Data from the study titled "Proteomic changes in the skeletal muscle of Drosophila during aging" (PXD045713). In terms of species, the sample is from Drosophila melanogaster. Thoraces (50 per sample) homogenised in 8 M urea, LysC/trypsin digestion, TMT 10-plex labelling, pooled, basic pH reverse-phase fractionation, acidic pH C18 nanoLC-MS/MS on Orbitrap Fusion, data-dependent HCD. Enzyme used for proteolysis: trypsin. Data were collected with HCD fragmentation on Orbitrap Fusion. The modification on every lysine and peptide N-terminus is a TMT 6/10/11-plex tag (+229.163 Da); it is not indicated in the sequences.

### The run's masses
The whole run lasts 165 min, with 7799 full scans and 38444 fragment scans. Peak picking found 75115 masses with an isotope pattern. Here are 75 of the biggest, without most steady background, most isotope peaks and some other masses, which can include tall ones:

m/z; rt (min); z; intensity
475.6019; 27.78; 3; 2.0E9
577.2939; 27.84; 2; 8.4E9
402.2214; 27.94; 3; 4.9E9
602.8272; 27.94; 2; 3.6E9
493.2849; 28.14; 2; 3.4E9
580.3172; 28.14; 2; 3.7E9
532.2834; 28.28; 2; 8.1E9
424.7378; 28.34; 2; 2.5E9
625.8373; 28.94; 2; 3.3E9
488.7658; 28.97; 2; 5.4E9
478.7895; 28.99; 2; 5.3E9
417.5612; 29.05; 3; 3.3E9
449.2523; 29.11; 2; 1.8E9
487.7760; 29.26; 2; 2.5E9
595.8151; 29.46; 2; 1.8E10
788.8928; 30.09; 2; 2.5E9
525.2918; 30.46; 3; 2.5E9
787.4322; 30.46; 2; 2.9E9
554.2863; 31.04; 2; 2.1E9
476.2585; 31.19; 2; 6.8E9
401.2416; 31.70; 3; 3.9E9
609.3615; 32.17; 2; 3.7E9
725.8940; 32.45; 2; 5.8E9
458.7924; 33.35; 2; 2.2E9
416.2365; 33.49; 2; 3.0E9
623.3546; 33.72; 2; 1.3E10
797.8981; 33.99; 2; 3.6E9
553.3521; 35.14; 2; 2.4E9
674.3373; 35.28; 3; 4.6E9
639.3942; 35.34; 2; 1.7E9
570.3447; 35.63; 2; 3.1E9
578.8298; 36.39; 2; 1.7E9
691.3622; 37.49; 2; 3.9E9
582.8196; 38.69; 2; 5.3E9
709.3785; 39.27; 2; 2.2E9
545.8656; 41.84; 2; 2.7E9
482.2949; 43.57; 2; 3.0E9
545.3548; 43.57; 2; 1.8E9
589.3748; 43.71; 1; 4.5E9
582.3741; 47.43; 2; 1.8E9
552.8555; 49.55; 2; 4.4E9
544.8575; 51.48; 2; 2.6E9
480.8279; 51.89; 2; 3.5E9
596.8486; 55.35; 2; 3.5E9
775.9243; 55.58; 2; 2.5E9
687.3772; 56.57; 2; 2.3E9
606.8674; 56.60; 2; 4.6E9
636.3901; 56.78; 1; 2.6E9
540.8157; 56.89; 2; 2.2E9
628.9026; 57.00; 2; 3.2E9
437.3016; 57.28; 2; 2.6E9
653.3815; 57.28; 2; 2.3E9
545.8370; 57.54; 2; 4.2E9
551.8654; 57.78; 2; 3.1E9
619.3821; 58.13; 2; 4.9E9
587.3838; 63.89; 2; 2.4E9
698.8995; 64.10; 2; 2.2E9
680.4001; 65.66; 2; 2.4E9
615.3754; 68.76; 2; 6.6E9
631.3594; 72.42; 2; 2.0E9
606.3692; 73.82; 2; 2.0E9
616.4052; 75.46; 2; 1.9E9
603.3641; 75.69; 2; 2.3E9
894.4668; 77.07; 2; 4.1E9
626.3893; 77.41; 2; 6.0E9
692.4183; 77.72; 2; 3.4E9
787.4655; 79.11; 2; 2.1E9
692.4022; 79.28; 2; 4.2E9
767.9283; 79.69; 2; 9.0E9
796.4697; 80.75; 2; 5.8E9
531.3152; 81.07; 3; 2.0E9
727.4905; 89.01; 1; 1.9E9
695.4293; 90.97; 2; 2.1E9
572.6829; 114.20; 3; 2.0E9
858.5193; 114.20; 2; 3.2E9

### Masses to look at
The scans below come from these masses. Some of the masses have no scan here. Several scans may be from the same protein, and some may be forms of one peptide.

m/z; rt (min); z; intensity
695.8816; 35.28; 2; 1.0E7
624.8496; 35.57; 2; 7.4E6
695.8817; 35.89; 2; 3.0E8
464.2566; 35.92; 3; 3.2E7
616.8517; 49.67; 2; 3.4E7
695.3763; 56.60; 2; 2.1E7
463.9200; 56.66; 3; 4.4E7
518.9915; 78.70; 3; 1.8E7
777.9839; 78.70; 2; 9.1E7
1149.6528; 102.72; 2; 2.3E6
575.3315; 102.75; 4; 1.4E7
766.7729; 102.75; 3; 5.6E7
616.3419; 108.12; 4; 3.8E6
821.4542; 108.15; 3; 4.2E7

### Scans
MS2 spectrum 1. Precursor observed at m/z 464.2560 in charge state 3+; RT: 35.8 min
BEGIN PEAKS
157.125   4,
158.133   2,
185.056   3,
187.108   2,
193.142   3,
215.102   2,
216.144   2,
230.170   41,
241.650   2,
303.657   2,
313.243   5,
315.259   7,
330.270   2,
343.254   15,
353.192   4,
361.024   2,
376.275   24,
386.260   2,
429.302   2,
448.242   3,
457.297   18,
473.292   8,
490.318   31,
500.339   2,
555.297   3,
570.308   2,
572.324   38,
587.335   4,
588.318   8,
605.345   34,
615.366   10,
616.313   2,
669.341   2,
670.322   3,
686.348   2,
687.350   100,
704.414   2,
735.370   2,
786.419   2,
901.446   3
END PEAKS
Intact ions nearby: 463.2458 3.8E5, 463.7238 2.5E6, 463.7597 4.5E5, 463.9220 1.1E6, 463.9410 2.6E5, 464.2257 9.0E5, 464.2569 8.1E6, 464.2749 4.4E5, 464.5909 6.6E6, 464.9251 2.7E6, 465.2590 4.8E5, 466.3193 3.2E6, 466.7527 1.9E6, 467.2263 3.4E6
Proposed peptide: INDDVDNK (prob. 99%)
Peak identities:
BEGIN PEAKS
157.125   4 (none),
158.133   2 (none),
185.056   3 (none),
187.108   2 (int(DV-28)),
193.142   3 (none),
215.102   2 (int(DV)),
216.144   2 (none),
230.170   41 (tag ion),
241.650   2 (none),
303.657   2 (none),
313.243   5 (none),
315.259   7 (a1),
330.270   2 (none),
343.254   15 (b1),
353.192   4 (none),
361.024   2 (none),
376.275   24 (y1),
386.260   2 (none),
429.302   2 (a2),
448.242   3 (none),
457.297   18 (b2),
473.292   8 (y2-17),
490.318   31 (y2),
500.339   2 (none),
555.297   3 (b3-17),
570.308   2 (none),
572.324   38 (b3),
587.335   4 (y3-18),
588.318   8 (y3-17),
605.345   34 (y3),
615.366   10 (none),
616.313   2 (none),
669.341   2 (b4-18),
670.322   3 (b4-17),
686.348   2 (none),
687.350   100 (b4),
704.414   2 (y4),
735.370   2 (none),
786.419   2 (b5),
901.446   3 (b6)
END PEAKS

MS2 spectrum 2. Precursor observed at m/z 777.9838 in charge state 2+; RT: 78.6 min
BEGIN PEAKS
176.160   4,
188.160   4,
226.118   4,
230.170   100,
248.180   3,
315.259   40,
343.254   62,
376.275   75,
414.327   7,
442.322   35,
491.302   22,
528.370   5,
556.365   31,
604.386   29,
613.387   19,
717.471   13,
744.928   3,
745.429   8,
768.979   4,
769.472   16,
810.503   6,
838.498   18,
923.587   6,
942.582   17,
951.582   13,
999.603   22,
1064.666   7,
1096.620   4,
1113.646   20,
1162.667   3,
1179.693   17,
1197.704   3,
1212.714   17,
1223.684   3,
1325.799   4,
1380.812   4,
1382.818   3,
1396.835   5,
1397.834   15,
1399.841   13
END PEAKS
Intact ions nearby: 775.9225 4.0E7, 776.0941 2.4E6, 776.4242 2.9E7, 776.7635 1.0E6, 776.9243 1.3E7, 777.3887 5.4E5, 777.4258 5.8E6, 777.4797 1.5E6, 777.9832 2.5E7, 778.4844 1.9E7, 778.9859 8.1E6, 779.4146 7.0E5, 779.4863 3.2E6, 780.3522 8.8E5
Proposed peptide: IVNGPQILDK (prob. 99%)
Peak identities:
BEGIN PEAKS
176.160   4 (none),
188.160   4 (none),
226.118   4 (int(PQ)),
230.170   100 (tag ion),
248.180   3 (none),
315.259   40 (a1),
343.254   62 (b1),
376.275   75 (y1),
414.327   7 (a2),
442.322   35 (b2),
491.302   22 (y2),
528.370   5 (a3),
556.365   31 (b3),
604.386   29 (y3),
613.387   19 (b4),
717.471   13 (y4),
744.928   3 (none),
745.429   8 (none),
768.979   4 (precursor-18^2),
769.472   16 (precursor-17^2),
810.503   6 (a6),
838.498   18 (b6),
923.587   6 (a7),
942.582   17 (y6),
951.582   13 (b7),
999.603   22 (y7),
1064.666   7 (b8),
1096.620   4 (y8-17),
1113.646   20 (y8),
1162.667   3 (b9-17),
1179.693   17 (b9),
1197.704   3 (none),
1212.714   17 (y9),
1223.684   3 (none),
1325.799   4 (none),
1380.812   4 (none),
1382.818   3 (none),
1396.835   5 (none),
1397.834   15 (none),
1399.841   13 (none)
END PEAKS

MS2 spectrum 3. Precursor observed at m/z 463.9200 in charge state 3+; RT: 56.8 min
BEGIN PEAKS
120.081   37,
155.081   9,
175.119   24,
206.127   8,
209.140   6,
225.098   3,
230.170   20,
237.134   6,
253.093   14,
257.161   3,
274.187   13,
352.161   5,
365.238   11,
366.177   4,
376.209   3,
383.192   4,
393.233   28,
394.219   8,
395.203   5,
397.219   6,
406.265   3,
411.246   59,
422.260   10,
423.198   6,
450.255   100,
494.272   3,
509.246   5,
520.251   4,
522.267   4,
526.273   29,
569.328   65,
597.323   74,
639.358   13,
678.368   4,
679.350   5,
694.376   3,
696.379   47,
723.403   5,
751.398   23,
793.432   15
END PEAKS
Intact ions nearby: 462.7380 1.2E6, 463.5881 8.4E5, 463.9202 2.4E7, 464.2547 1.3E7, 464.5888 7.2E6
Proposed peptide: YGFPGLDHVR (prob. 99%)
Peak identities:
BEGIN PEAKS
120.081   37 (immonium F),
155.081   9 (int(PG)),
175.119   24 (y1),
206.127   8 (y3^2),
209.140   6 (int(HV-28)),
225.098   3 (int(DH-28)),
230.170   20 (tag ion),
237.134   6 (int(HV)),
253.093   14 (int(DH)),
257.161   3 (y2-17),
274.187   13 (y2),
352.161   5 (int(DHV)),
365.238   11 (a1),
366.177   4 (int(LDH)),
376.209   3 (none),
383.192   4 (int(PGLD)),
393.233   28 (b1),
394.219   8 (y3-17),
395.203   5 (none),
397.219   6 (y7^2),
406.265   3 (none),
411.246   59 (y3),
422.260   10 (a2),
423.198   6 (int(GLDH)),
450.255   100 (b2),
494.272   3 (none),
509.246   5 (y4-17),
520.251   4 (int(PGLDH)),
522.267   4 (none),
526.273   29 (y4),
569.328   65 (a3),
597.323   74 (b3),
639.358   13 (y5),
678.368   4 (y6-18),
679.350   5 (y6-17),
694.376   3 (b4),
696.379   47 (y6),
723.403   5 (a5),
751.398   23 (b5),
793.432   15 (y7)
END PEAKS

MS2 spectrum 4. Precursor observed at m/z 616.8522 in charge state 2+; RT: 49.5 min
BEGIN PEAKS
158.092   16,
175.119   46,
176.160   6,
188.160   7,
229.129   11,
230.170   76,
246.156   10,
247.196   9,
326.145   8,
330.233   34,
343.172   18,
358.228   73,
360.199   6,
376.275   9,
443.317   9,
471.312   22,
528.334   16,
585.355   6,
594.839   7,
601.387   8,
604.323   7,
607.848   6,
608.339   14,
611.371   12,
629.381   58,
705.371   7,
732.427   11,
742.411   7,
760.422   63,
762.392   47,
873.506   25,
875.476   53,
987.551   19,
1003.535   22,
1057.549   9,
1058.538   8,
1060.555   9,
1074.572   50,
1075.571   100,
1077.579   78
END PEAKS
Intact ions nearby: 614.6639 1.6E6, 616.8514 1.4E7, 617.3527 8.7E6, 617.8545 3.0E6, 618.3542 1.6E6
Proposed peptide: QIGTMLNAR (prob. 99%)
Peak identities:
BEGIN PEAKS
158.092   16 (y1-17),
175.119   46 (y1),
176.160   6 (none),
188.160   7 (none),
229.129   11 (y2-17),
230.170   76 (tag ion),
246.156   10 (y2),
247.196   9 (none),
326.145   8 (none),
330.233   34 (a1),
343.172   18 (y3-17),
358.228   73 (b1),
360.199   6 (y3),
376.275   9 (none),
443.317   9 (a2),
471.312   22 (b2),
528.334   16 (b3),
585.355   6 (none),
594.839   7 (none),
601.387   8 (a4),
604.323   7 (y5),
607.848   6 (precursor-18^2),
608.339   14 (precursor-17^2),
611.371   12 (b4-18),
629.381   58 (b4),
705.371   7 (y6),
732.427   11 (a5),
742.411   7 (b5-18),
760.422   63 (b5),
762.392   47 (y7),
873.506   25 (b6),
875.476   53 (y8),
987.551   19 (b7),
1003.535   22 (none),
1057.549   9 (none),
1058.538   8 (none),
1060.555   9 (none),
1074.572   50 (none),
1075.571   100 (none),
1077.579   78 (none)
END PEAKS

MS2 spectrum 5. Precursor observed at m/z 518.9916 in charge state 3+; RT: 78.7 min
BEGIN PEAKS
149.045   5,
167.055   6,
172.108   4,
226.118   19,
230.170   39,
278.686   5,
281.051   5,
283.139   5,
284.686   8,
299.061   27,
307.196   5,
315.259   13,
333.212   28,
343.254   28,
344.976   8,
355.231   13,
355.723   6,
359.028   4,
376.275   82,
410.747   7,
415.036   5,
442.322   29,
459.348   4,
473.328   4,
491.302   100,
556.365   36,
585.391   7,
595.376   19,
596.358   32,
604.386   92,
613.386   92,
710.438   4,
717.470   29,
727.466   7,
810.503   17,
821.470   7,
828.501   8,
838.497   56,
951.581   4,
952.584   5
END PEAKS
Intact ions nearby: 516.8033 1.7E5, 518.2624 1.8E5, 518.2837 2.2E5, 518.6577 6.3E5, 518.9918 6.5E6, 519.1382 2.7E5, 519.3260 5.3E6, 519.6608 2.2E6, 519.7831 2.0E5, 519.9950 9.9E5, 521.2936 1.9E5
Same neutral mass as scan 2, at another charge and at about the same time. The peaks in common include that scan's b3, b4, b6, b7, y1, y2, y3 and y4.
Proposed peptide: IVNGPQILDK (prob. 99%)
Peak identities:
BEGIN PEAKS
149.045   5 (none),
167.055   6 (none),
172.108   4 (none),
226.118   19 (int(PQ)),
230.170   39 (tag ion),
278.686   5 (none),
281.051   5 (none),
283.139   5 (int(GPQ)),
284.686   8 (none),
299.061   27 (none),
307.196   5 (none),
315.259   13 (a1),
333.212   28 (none),
343.254   28 (b1),
344.976   8 (none),
355.231   13 (int(QIL)),
355.723   6 (none),
359.028   4 (none),
376.275   82 (y1),
410.747   7 (none),
415.036   5 (none),
442.322   29 (b2),
459.348   4 (none),
473.328   4 (none),
491.302   100 (y2),
556.365   36 (b3),
585.391   7 (a4),
595.376   19 (b4-18),
596.358   32 (b4-17),
604.386   92 (y3),
613.386   92 (b4),
710.438   4 (b5),
717.470   29 (y4),
727.466   7 (none),
810.503   17 (a6),
821.470   7 (b6-17),
828.501   8 (y5-17),
838.497   56 (b6),
951.581   4 (b7),
952.584   5 (b7 isotope)
END PEAKS

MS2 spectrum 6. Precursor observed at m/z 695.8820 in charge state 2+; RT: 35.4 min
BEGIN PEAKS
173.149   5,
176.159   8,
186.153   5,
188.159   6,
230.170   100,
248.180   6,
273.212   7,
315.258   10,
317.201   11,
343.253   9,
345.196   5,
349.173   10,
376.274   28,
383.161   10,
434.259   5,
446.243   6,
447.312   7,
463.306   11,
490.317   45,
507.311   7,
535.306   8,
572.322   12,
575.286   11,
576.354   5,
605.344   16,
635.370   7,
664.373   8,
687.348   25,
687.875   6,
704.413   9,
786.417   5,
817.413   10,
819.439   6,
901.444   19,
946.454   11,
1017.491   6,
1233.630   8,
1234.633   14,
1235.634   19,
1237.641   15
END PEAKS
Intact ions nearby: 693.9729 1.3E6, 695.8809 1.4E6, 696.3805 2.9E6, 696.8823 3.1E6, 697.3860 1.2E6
Same neutral mass as scan 1, in a different charge state and at about the same time. Recurring here: scan 1's b3, b4, b5, b6, y1, y2, y3 and y4.
Proposed peptide: INDDVDNK (prob. 99%)
Peak identities:
BEGIN PEAKS
173.149   5 (none),
176.159   8 (none),
186.153   5 (none),
188.159   6 (none),
230.170   100 (tag ion),
248.180   6 (none),
273.212   7 (none),
315.258   10 (a1),
317.201   11 (none),
343.253   9 (b1),
345.196   5 (none),
349.173   10 (none),
376.274   28 (y1),
383.161   10 (none),
434.259   5 (none),
446.243   6 (none),
447.312   7 (none),
463.306   11 (none),
490.317   45 (y2),
507.311   7 (none),
535.306   8 (none),
572.322   12 (b3),
575.286   11 (none),
576.354   5 (none),
605.344   16 (y3),
635.370   7 (none),
664.373   8 (none),
687.348   25 (b4),
687.875   6 (none),
704.413   9 (y4),
786.417   5 (b5),
817.413   10 (none),
819.439   6 (y5),
901.444   19 (b6),
946.454   11 (none),
1017.491   6 (none),
1233.630   8 (none),
1234.633   14 (none),
1235.634   19 (none),
1237.641   15 (none)
END PEAKS

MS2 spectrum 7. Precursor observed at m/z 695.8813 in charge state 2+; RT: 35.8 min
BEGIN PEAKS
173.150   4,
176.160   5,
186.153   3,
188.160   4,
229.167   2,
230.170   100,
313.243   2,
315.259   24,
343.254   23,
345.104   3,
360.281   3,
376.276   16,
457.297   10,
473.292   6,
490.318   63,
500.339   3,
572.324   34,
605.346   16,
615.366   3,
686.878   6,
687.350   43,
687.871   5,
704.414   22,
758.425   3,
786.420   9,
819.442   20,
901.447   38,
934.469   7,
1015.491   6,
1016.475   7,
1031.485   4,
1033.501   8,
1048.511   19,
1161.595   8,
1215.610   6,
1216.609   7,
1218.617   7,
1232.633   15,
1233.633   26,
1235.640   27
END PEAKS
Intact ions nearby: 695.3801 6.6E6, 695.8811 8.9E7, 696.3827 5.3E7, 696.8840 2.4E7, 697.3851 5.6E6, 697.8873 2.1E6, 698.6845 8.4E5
Same precursor as scan 6 and at about the same time. Recurring here: that scan's b4, b5, b6, y1, y2, y3, y4 and y5.
Proposed peptide: INDDVDNK (prob. 99%)
Peak identities:
BEGIN PEAKS
173.150   4 (none),
176.160   5 (none),
186.153   3 (none),
188.160   4 (none),
229.167   2 (none),
230.170   100 (tag ion),
313.243   2 (none),
315.259   24 (a1),
343.254   23 (b1),
345.104   3 (int(NDD)),
360.281   3 (none),
376.276   16 (y1),
457.297   10 (b2),
473.292   6 (y2-17),
490.318   63 (y2),
500.339   3 (none),
572.324   34 (b3),
605.346   16 (y3),
615.366   3 (none),
686.878   6 (precursor-18^2),
687.350   43 (b4),
687.871   5 (none),
704.414   22 (y4),
758.425   3 (a5),
786.420   9 (b5),
819.442   20 (y5),
901.447   38 (b6),
934.469   7 (y6),
1015.491   6 (b7),
1016.475   7 (none),
1031.485   4 (y7-17),
1033.501   8 (none),
1048.511   19 (y7),
1161.595   8 (none),
1215.610   6 (none),
1216.609   7 (none),
1218.617   7 (none),
1232.633   15 (none),
1233.633   26 (none),
1235.640   27 (none)
END PEAKS

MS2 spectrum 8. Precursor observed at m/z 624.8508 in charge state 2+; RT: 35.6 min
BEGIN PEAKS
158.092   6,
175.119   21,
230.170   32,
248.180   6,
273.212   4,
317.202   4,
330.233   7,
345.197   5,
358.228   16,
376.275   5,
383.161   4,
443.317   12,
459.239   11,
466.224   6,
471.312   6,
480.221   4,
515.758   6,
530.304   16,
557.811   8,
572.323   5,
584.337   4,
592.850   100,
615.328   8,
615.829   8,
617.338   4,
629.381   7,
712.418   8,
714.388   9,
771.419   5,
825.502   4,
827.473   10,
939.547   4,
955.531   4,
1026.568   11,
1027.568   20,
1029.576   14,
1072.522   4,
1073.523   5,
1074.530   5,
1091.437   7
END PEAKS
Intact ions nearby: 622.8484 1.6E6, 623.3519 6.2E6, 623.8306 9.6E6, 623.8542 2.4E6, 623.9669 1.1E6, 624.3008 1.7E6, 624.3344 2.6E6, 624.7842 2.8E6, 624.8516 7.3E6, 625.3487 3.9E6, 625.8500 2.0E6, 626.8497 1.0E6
Compared with scan 4, the neutral mass is about 16.00 Da heavier. Recurring here: scan 4's b1, b2, b4 and y1.
Proposed peptide: QIGTM[Oxidation]LNAR (prob. 99%)
Peak identities:
BEGIN PEAKS
158.092   6 (y1-17),
175.119   21 (y1),
230.170   32 (tag ion),
248.180   6 (none),
273.212   4 (none),
317.202   4 (none),
330.233   7 (a1),
345.197   5 (none),
358.228   16 (b1),
376.275   5 (none),
383.161   4 (none),
443.317   12 (a2),
459.239   11 (none),
466.224   6 (none),
471.312   6 (b2),
480.221   4 (none),
515.758   6 (none),
530.304   16 (none),
557.811   8 (none),
572.323   5 (none),
584.337   4 (none),
592.850   100 (precursor-64^2),
615.328   8 (none),
615.829   8 (none),
617.338   4 (none),
629.381   7 (b4),
712.418   8 (b5-64),
714.388   9 (y7-64),
771.419   5 (none),
825.502   4 (b6-64),
827.473   10 (y8-64),
939.547   4 (b7-64),
955.531   4 (none),
1026.568   11 (none),
1027.568   20 (none),
1029.576   14 (none),
1072.522   4 (none),
1073.523   5 (none),
1074.530   5 (none),
1091.437   7 (none)
END PEAKS

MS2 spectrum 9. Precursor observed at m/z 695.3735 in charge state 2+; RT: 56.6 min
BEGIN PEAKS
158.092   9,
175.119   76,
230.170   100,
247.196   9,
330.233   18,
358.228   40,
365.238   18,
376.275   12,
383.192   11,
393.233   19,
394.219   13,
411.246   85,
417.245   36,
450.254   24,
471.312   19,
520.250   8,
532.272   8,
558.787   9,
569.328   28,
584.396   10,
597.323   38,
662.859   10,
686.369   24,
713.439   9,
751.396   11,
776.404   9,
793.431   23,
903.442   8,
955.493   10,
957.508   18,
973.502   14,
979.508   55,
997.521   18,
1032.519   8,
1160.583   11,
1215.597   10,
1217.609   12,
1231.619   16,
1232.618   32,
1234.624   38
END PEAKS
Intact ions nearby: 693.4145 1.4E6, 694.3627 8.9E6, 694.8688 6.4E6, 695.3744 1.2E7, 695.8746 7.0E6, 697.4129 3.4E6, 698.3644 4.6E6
Same neutral mass as scan 3, in a different charge state and at about the same time. Shared peaks include that scan's b1, b2, b3, b5, y1, y3 and y7.
Proposed peptide: YGFPGLDHVR (prob. 99%)
Peak identities:
BEGIN PEAKS
158.092   9 (y1-17),
175.119   76 (y1),
230.170   100 (tag ion),
247.196   9 (none),
330.233   18 (none),
358.228   40 (none),
365.238   18 (a1),
376.275   12 (none),
383.192   11 (int(PGLD)),
393.233   19 (b1),
394.219   13 (y3-17),
411.246   85 (y3),
417.245   36 (none),
450.254   24 (b2),
471.312   19 (none),
520.250   8 (int(PGLDH)),
532.272   8 (none),
558.787   9 (b8^2),
569.328   28 (a3),
584.396   10 (none),
597.323   38 (b3),
662.859   10 (none),
686.369   24 (precursor-18^2),
713.439   9 (none),
751.396   11 (b5),
776.404   9 (y7-17),
793.431   23 (y7),
903.442   8 (none),
955.493   10 (none),
957.508   18 (none),
973.502   14 (none),
979.508   55 (b7),
997.521   18 (y9),
1032.519   8 (none),
1160.583   11 (none),
1215.597   10 (none),
1217.609   12 (none),
1231.619   16 (none),
1232.618   32 (none),
1234.624   38 (none)
END PEAKS

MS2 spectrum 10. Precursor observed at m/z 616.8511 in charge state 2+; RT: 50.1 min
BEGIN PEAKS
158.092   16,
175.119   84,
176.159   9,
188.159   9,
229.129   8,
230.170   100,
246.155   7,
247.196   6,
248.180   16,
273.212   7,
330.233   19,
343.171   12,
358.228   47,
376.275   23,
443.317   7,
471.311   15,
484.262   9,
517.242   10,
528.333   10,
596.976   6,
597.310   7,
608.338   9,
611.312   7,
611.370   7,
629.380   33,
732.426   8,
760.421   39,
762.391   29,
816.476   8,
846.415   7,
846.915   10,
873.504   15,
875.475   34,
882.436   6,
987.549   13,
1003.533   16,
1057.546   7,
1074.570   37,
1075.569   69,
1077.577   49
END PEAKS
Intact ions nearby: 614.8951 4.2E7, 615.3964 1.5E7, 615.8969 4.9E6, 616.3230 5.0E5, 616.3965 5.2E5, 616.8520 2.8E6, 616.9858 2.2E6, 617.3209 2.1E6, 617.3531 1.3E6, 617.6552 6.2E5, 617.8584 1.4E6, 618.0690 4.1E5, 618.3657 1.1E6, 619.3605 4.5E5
Same precursor as scan 4. Shared peaks include that scan's b4, b5, b6, b7, y1, y2, y7 and y8.
Proposed peptide: QIGTMLNAR (prob. 99%)
Peak identities:
BEGIN PEAKS
158.092   16 (y1-17),
175.119   84 (y1),
176.159   9 (none),
188.159   9 (none),
229.129   8 (y2-17),
230.170   100 (tag ion),
246.155   7 (y2),
247.196   6 (none),
248.180   16 (none),
273.212   7 (none),
330.233   19 (a1),
343.171   12 (y3-17),
358.228   47 (b1),
376.275   23 (none),
443.317   7 (a2),
471.311   15 (b2),
484.262   9 (none),
517.242   10 (none),
528.333   10 (b3),
596.976   6 (none),
597.310   7 (none),
608.338   9 (precursor-17^2),
611.312   7 (none),
611.370   7 (b4-18),
629.380   33 (b4),
732.426   8 (a5),
760.421   39 (b5),
762.391   29 (y7),
816.476   8 (none),
846.415   7 (none),
846.915   10 (none),
873.504   15 (b6),
875.475   34 (y8),
882.436   6 (none),
987.549   13 (b7),
1003.533   16 (none),
1057.546   7 (none),
1074.570   37 (none),
1075.569   69 (none),
1077.577   49 (none)
END PEAKS

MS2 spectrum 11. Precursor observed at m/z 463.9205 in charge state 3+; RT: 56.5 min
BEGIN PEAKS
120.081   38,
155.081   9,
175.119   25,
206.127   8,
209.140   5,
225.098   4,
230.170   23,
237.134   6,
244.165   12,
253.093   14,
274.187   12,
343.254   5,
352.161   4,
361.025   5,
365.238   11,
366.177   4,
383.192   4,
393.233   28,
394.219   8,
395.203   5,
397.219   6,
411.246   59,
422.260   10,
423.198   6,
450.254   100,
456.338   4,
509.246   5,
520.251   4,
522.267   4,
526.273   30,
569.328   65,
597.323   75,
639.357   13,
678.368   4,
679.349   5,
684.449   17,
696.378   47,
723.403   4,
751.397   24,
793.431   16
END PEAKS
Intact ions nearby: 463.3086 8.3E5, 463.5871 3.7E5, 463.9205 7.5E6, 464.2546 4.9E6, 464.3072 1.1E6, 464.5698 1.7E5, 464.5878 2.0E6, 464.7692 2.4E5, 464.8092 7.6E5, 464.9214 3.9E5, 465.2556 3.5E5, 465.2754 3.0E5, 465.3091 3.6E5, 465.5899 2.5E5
The same precursor as scan 3 and at about the same time. Recurring here: that scan's y2, y3, y3^2, y4, y5, y6, y7 and y7^2.
Proposed peptide: YGFPGLDHVR (prob. 99%)
Peak identities:
BEGIN PEAKS
120.081   38 (immonium F),
155.081   9 (int(PG)),
175.119   25 (y1),
206.127   8 (y3^2),
209.140   5 (int(HV-28)),
225.098   4 (int(DH-28)),
230.170   23 (tag ion),
237.134   6 (int(HV)),
244.165   12 (none),
253.093   14 (int(DH)),
274.187   12 (y2),
343.254   5 (none),
352.161   4 (int(DHV)),
361.025   5 (none),
365.238   11 (a1),
366.177   4 (int(LDH)),
383.192   4 (int(PGLD)),
393.233   28 (b1),
394.219   8 (y3-17),
395.203   5 (none),
397.219   6 (y7^2),
411.246   59 (y3),
422.260   10 (a2),
423.198   6 (int(GLDH)),
450.254   100 (b2),
456.338   4 (none),
509.246   5 (y4-17),
520.251   4 (int(PGLDH)),
522.267   4 (none),
526.273   30 (y4),
569.328   65 (a3),
597.323   75 (b3),
639.357   13 (y5),
678.368   4 (y6-18),
679.349   5 (y6-17),
684.449   17 (none),
696.378   47 (y6),
723.403   4 (a5),
751.397   24 (b5),
793.431   16 (y7)
END PEAKS

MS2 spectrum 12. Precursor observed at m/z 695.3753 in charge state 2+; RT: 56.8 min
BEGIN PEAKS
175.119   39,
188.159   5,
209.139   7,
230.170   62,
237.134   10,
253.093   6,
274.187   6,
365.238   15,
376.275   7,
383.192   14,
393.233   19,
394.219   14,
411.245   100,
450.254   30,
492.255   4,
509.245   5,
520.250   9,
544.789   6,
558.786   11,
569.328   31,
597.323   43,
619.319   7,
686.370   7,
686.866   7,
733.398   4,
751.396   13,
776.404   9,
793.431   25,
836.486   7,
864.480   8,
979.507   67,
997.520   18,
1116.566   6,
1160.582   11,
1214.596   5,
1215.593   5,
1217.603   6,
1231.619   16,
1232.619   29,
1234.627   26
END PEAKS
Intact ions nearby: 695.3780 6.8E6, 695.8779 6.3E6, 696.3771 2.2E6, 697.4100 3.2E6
Same neutral mass as scan 3, at another charge and at about the same time. The peaks in common include that scan's b1, b2, b3, b5, y1, y2, y3 and y7.
Proposed peptide: YGFPGLDHVR (prob. 99%)
Peak identities:
BEGIN PEAKS
175.119   39 (y1),
188.159   5 (none),
209.139   7 (int(HV-28)),
230.170   62 (tag ion),
237.134   10 (int(HV)),
253.093   6 (int(DH)),
274.187   6 (y2),
365.238   15 (a1),
376.275   7 (none),
383.192   14 (int(PGLD)),
393.233   19 (b1),
394.219   14 (y3-17),
411.245   100 (y3),
450.254   30 (b2),
492.255   4 (none),
509.245   5 (y4-17),
520.250   9 (int(PGLDH)),
544.789   6 (none),
558.786   11 (b8^2),
569.328   31 (a3),
597.323   43 (b3),
619.319   7 (int(PGLDHV)),
686.370   7 (precursor-18^2),
686.866   7 (precursor-17^2),
733.398   4 (none),
751.396   13 (b5),
776.404   9 (y7-17),
793.431   25 (y7),
836.486   7 (a6),
864.480   8 (b6),
979.507   67 (b7),
997.520   18 (y9),
1116.566   6 (b8),
1160.582   11 (none),
1214.596   5 (none),
1215.593   5 (none),
1217.603   6 (none),
1231.619   16 (none),
1232.619   29 (none),
1234.627   26 (none)
END PEAKS

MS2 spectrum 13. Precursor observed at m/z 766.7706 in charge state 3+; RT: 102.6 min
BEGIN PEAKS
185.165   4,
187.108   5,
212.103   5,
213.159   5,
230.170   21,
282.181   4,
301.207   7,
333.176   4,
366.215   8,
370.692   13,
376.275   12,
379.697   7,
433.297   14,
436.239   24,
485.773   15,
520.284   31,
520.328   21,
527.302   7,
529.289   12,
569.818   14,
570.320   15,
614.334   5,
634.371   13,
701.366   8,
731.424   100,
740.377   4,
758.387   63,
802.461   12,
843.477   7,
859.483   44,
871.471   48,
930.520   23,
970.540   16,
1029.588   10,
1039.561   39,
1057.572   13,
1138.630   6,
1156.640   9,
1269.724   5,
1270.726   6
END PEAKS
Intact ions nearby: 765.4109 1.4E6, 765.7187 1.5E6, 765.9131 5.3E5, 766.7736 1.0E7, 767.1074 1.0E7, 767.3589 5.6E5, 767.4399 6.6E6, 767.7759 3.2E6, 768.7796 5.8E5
Proposed peptide: APESSGLVSVLVAGAPNSGK (prob. 99%)
Peak identities:
BEGIN PEAKS
185.165   4 (int(LV-28)),
187.108   5 (int(VS)),
212.103   5 (int(PN)),
213.159   5 (int(LV)),
230.170   21 (tag ion),
282.181   4 (none),
301.207   7 (b1),
333.176   4 (none),
366.215   8 (y5^2),
370.692   13 (none),
376.275   12 (y1),
379.697   7 (none),
433.297   14 (y2),
436.239   24 (none),
485.773   15 (none),
520.284   31 (none),
520.328   21 (y3),
527.302   7 (b3),
529.289   12 (none),
569.818   14 (none),
570.320   15 (none),
614.334   5 (b4),
634.371   13 (y4),
701.366   8 (b5),
731.424   100 (y5),
740.377   4 (b6-18),
758.387   63 (b6),
802.461   12 (y6),
843.477   7 (a7),
859.483   44 (y7),
871.471   48 (b7),
930.520   23 (y8),
970.540   16 (b8),
1029.588   10 (y9),
1039.561   39 (b9-18),
1057.572   13 (b9),
1138.630   6 (b10-18),
1156.640   9 (b10),
1269.724   5 (b11),
1270.726   6 (b11 isotope)
END PEAKS

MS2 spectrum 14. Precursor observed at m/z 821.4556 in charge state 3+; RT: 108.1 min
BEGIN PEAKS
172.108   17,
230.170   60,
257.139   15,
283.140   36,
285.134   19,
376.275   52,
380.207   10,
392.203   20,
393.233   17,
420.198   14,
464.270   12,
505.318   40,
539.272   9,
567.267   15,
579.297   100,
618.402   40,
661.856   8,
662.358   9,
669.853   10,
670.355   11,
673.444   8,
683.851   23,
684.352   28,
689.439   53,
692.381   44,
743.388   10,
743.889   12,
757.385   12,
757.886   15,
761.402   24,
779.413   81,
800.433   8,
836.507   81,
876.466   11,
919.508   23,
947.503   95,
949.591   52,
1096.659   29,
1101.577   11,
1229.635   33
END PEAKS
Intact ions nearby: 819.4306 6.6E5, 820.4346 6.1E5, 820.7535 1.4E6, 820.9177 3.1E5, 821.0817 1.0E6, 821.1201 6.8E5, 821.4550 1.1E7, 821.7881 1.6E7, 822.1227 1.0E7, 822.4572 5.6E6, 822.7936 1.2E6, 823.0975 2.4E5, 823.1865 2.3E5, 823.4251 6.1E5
Proposed peptide: YADISPAPGQHFIFALEK (prob. 99%)
Peak identities:
BEGIN PEAKS
172.108   17 (none),
230.170   60 (tag ion),
257.139   15 (int(HF-28)),
283.140   36 (int(PGQ)),
285.134   19 (int(HF)),
376.275   52 (y1),
380.207   10 (none),
392.203   20 (none),
393.233   17 (b1),
420.198   14 (int(PGQH)),
464.270   12 (b2),
505.318   40 (y2),
539.272   9 (none),
567.267   15 (int(PGQHF)),
579.297   100 (b3),
618.402   40 (y3),
661.856   8 (none),
662.358   9 (none),
669.853   10 (none),
670.355   11 (none),
673.444   8 (none),
683.851   23 (b11^2),
684.352   28 (b11^2 isotope),
689.439   53 (y4),
692.381   44 (b4),
743.388   10 (none),
743.889   12 (none),
757.385   12 (b12^2),
757.886   15 (b12^2 isotope),
761.402   24 (b5-18),
779.413   81 (b5),
800.433   8 (none),
836.507   81 (y5),
876.466   11 (b6),
919.508   23 (a7),
947.503   95 (b7),
949.591   52 (y6),
1096.659   29 (y7),
1101.577   11 (b9),
1229.635   33 (b10)
END PEAKS

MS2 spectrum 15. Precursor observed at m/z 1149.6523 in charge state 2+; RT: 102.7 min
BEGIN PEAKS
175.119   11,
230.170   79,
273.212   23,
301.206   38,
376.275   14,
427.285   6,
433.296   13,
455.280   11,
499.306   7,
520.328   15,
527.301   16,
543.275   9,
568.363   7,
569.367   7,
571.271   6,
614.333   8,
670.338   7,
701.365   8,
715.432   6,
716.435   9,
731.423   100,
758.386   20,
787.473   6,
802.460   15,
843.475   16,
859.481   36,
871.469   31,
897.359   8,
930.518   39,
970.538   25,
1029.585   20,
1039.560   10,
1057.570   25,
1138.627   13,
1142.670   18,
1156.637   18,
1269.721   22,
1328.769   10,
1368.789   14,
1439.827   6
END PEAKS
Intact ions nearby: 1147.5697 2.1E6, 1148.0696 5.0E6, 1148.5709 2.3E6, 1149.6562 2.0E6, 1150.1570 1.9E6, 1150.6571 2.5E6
Same neutral mass as scan 13, in a different charge state and at about the same time. Shared peaks include scan 13's y1, y2, y3, y5, y6, y7, y8 and y9.
Proposed peptide: APESSGLVSVLVAGAPNSGK (prob. 99%)
Peak identities:
BEGIN PEAKS
175.119   11 (none),
230.170   79 (tag ion),
273.212   23 (a1),
301.206   38 (b1),
376.275   14 (y1),
427.285   6 (none),
433.296   13 (y2),
455.280   11 (none),
499.306   7 (a3),
520.328   15 (y3),
527.301   16 (b3),
543.275   9 (none),
568.363   7 (none),
569.367   7 (none),
571.271   6 (int(PESSGL)),
614.333   8 (b4),
670.338   7 (none),
701.365   8 (b5),
715.432   6 (none),
716.435   9 (none),
731.423   100 (y5),
758.386   20 (b6),
787.473   6 (none),
802.460   15 (y6),
843.475   16 (a7),
859.481   36 (y7),
871.469   31 (b7),
897.359   8 (none),
930.518   39 (y8),
970.538   25 (b8),
1029.585   20 (y9),
1039.560   10 (b9-18),
1057.570   25 (b9),
1138.627   13 (b10-18),
1142.670   18 (y10),
1156.637   18 (b10),
1269.721   22 (b11),
1328.769   10 (y12),
1368.789   14 (b12),
1439.827   6 (b13)
END PEAKS

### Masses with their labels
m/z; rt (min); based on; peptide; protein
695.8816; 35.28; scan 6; INDDVDNK; comt
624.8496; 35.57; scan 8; QIGTM[Oxidation]LNAR; comt (or a close relative)
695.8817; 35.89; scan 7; INDDVDNK; comt
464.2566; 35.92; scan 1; INDDVDNK; comt
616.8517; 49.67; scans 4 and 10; QIGTMLNAR; comt (or a close relative)
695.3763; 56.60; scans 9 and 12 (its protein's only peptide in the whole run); YGFPGLDHVR; EndoG (rests on one peptide)
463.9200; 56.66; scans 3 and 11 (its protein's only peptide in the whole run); YGFPGLDHVR; EndoG (rests on one peptide)
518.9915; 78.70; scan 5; IVNGPQILDK; comt (or a close relative)
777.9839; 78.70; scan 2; IVNGPQILDK; comt (or a close relative)
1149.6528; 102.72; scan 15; APESSGLVSVLVAGAPNSGK; comt
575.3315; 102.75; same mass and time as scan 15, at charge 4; APESSGLVSVLVAGAPNSGK; comt
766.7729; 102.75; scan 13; APESSGLVSVLVAGAPNSGK; comt
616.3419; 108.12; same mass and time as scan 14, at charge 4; YADISPAPGQHFIFALEK; comt
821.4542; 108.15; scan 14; YADISPAPGQHFIFALEK; comt

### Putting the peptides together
- Scans 1, 2, 4, 5, 6, 7, 8, 10, 13, 14 and 15: 5 peptides of Vesicle-fusing ATPase 1 (comt, P46461). These scans cover residues 34-51, 272-280, 284-293, 420-427 and 530-549 of its 745 residues. 2 of the peptides could also come from a close relative.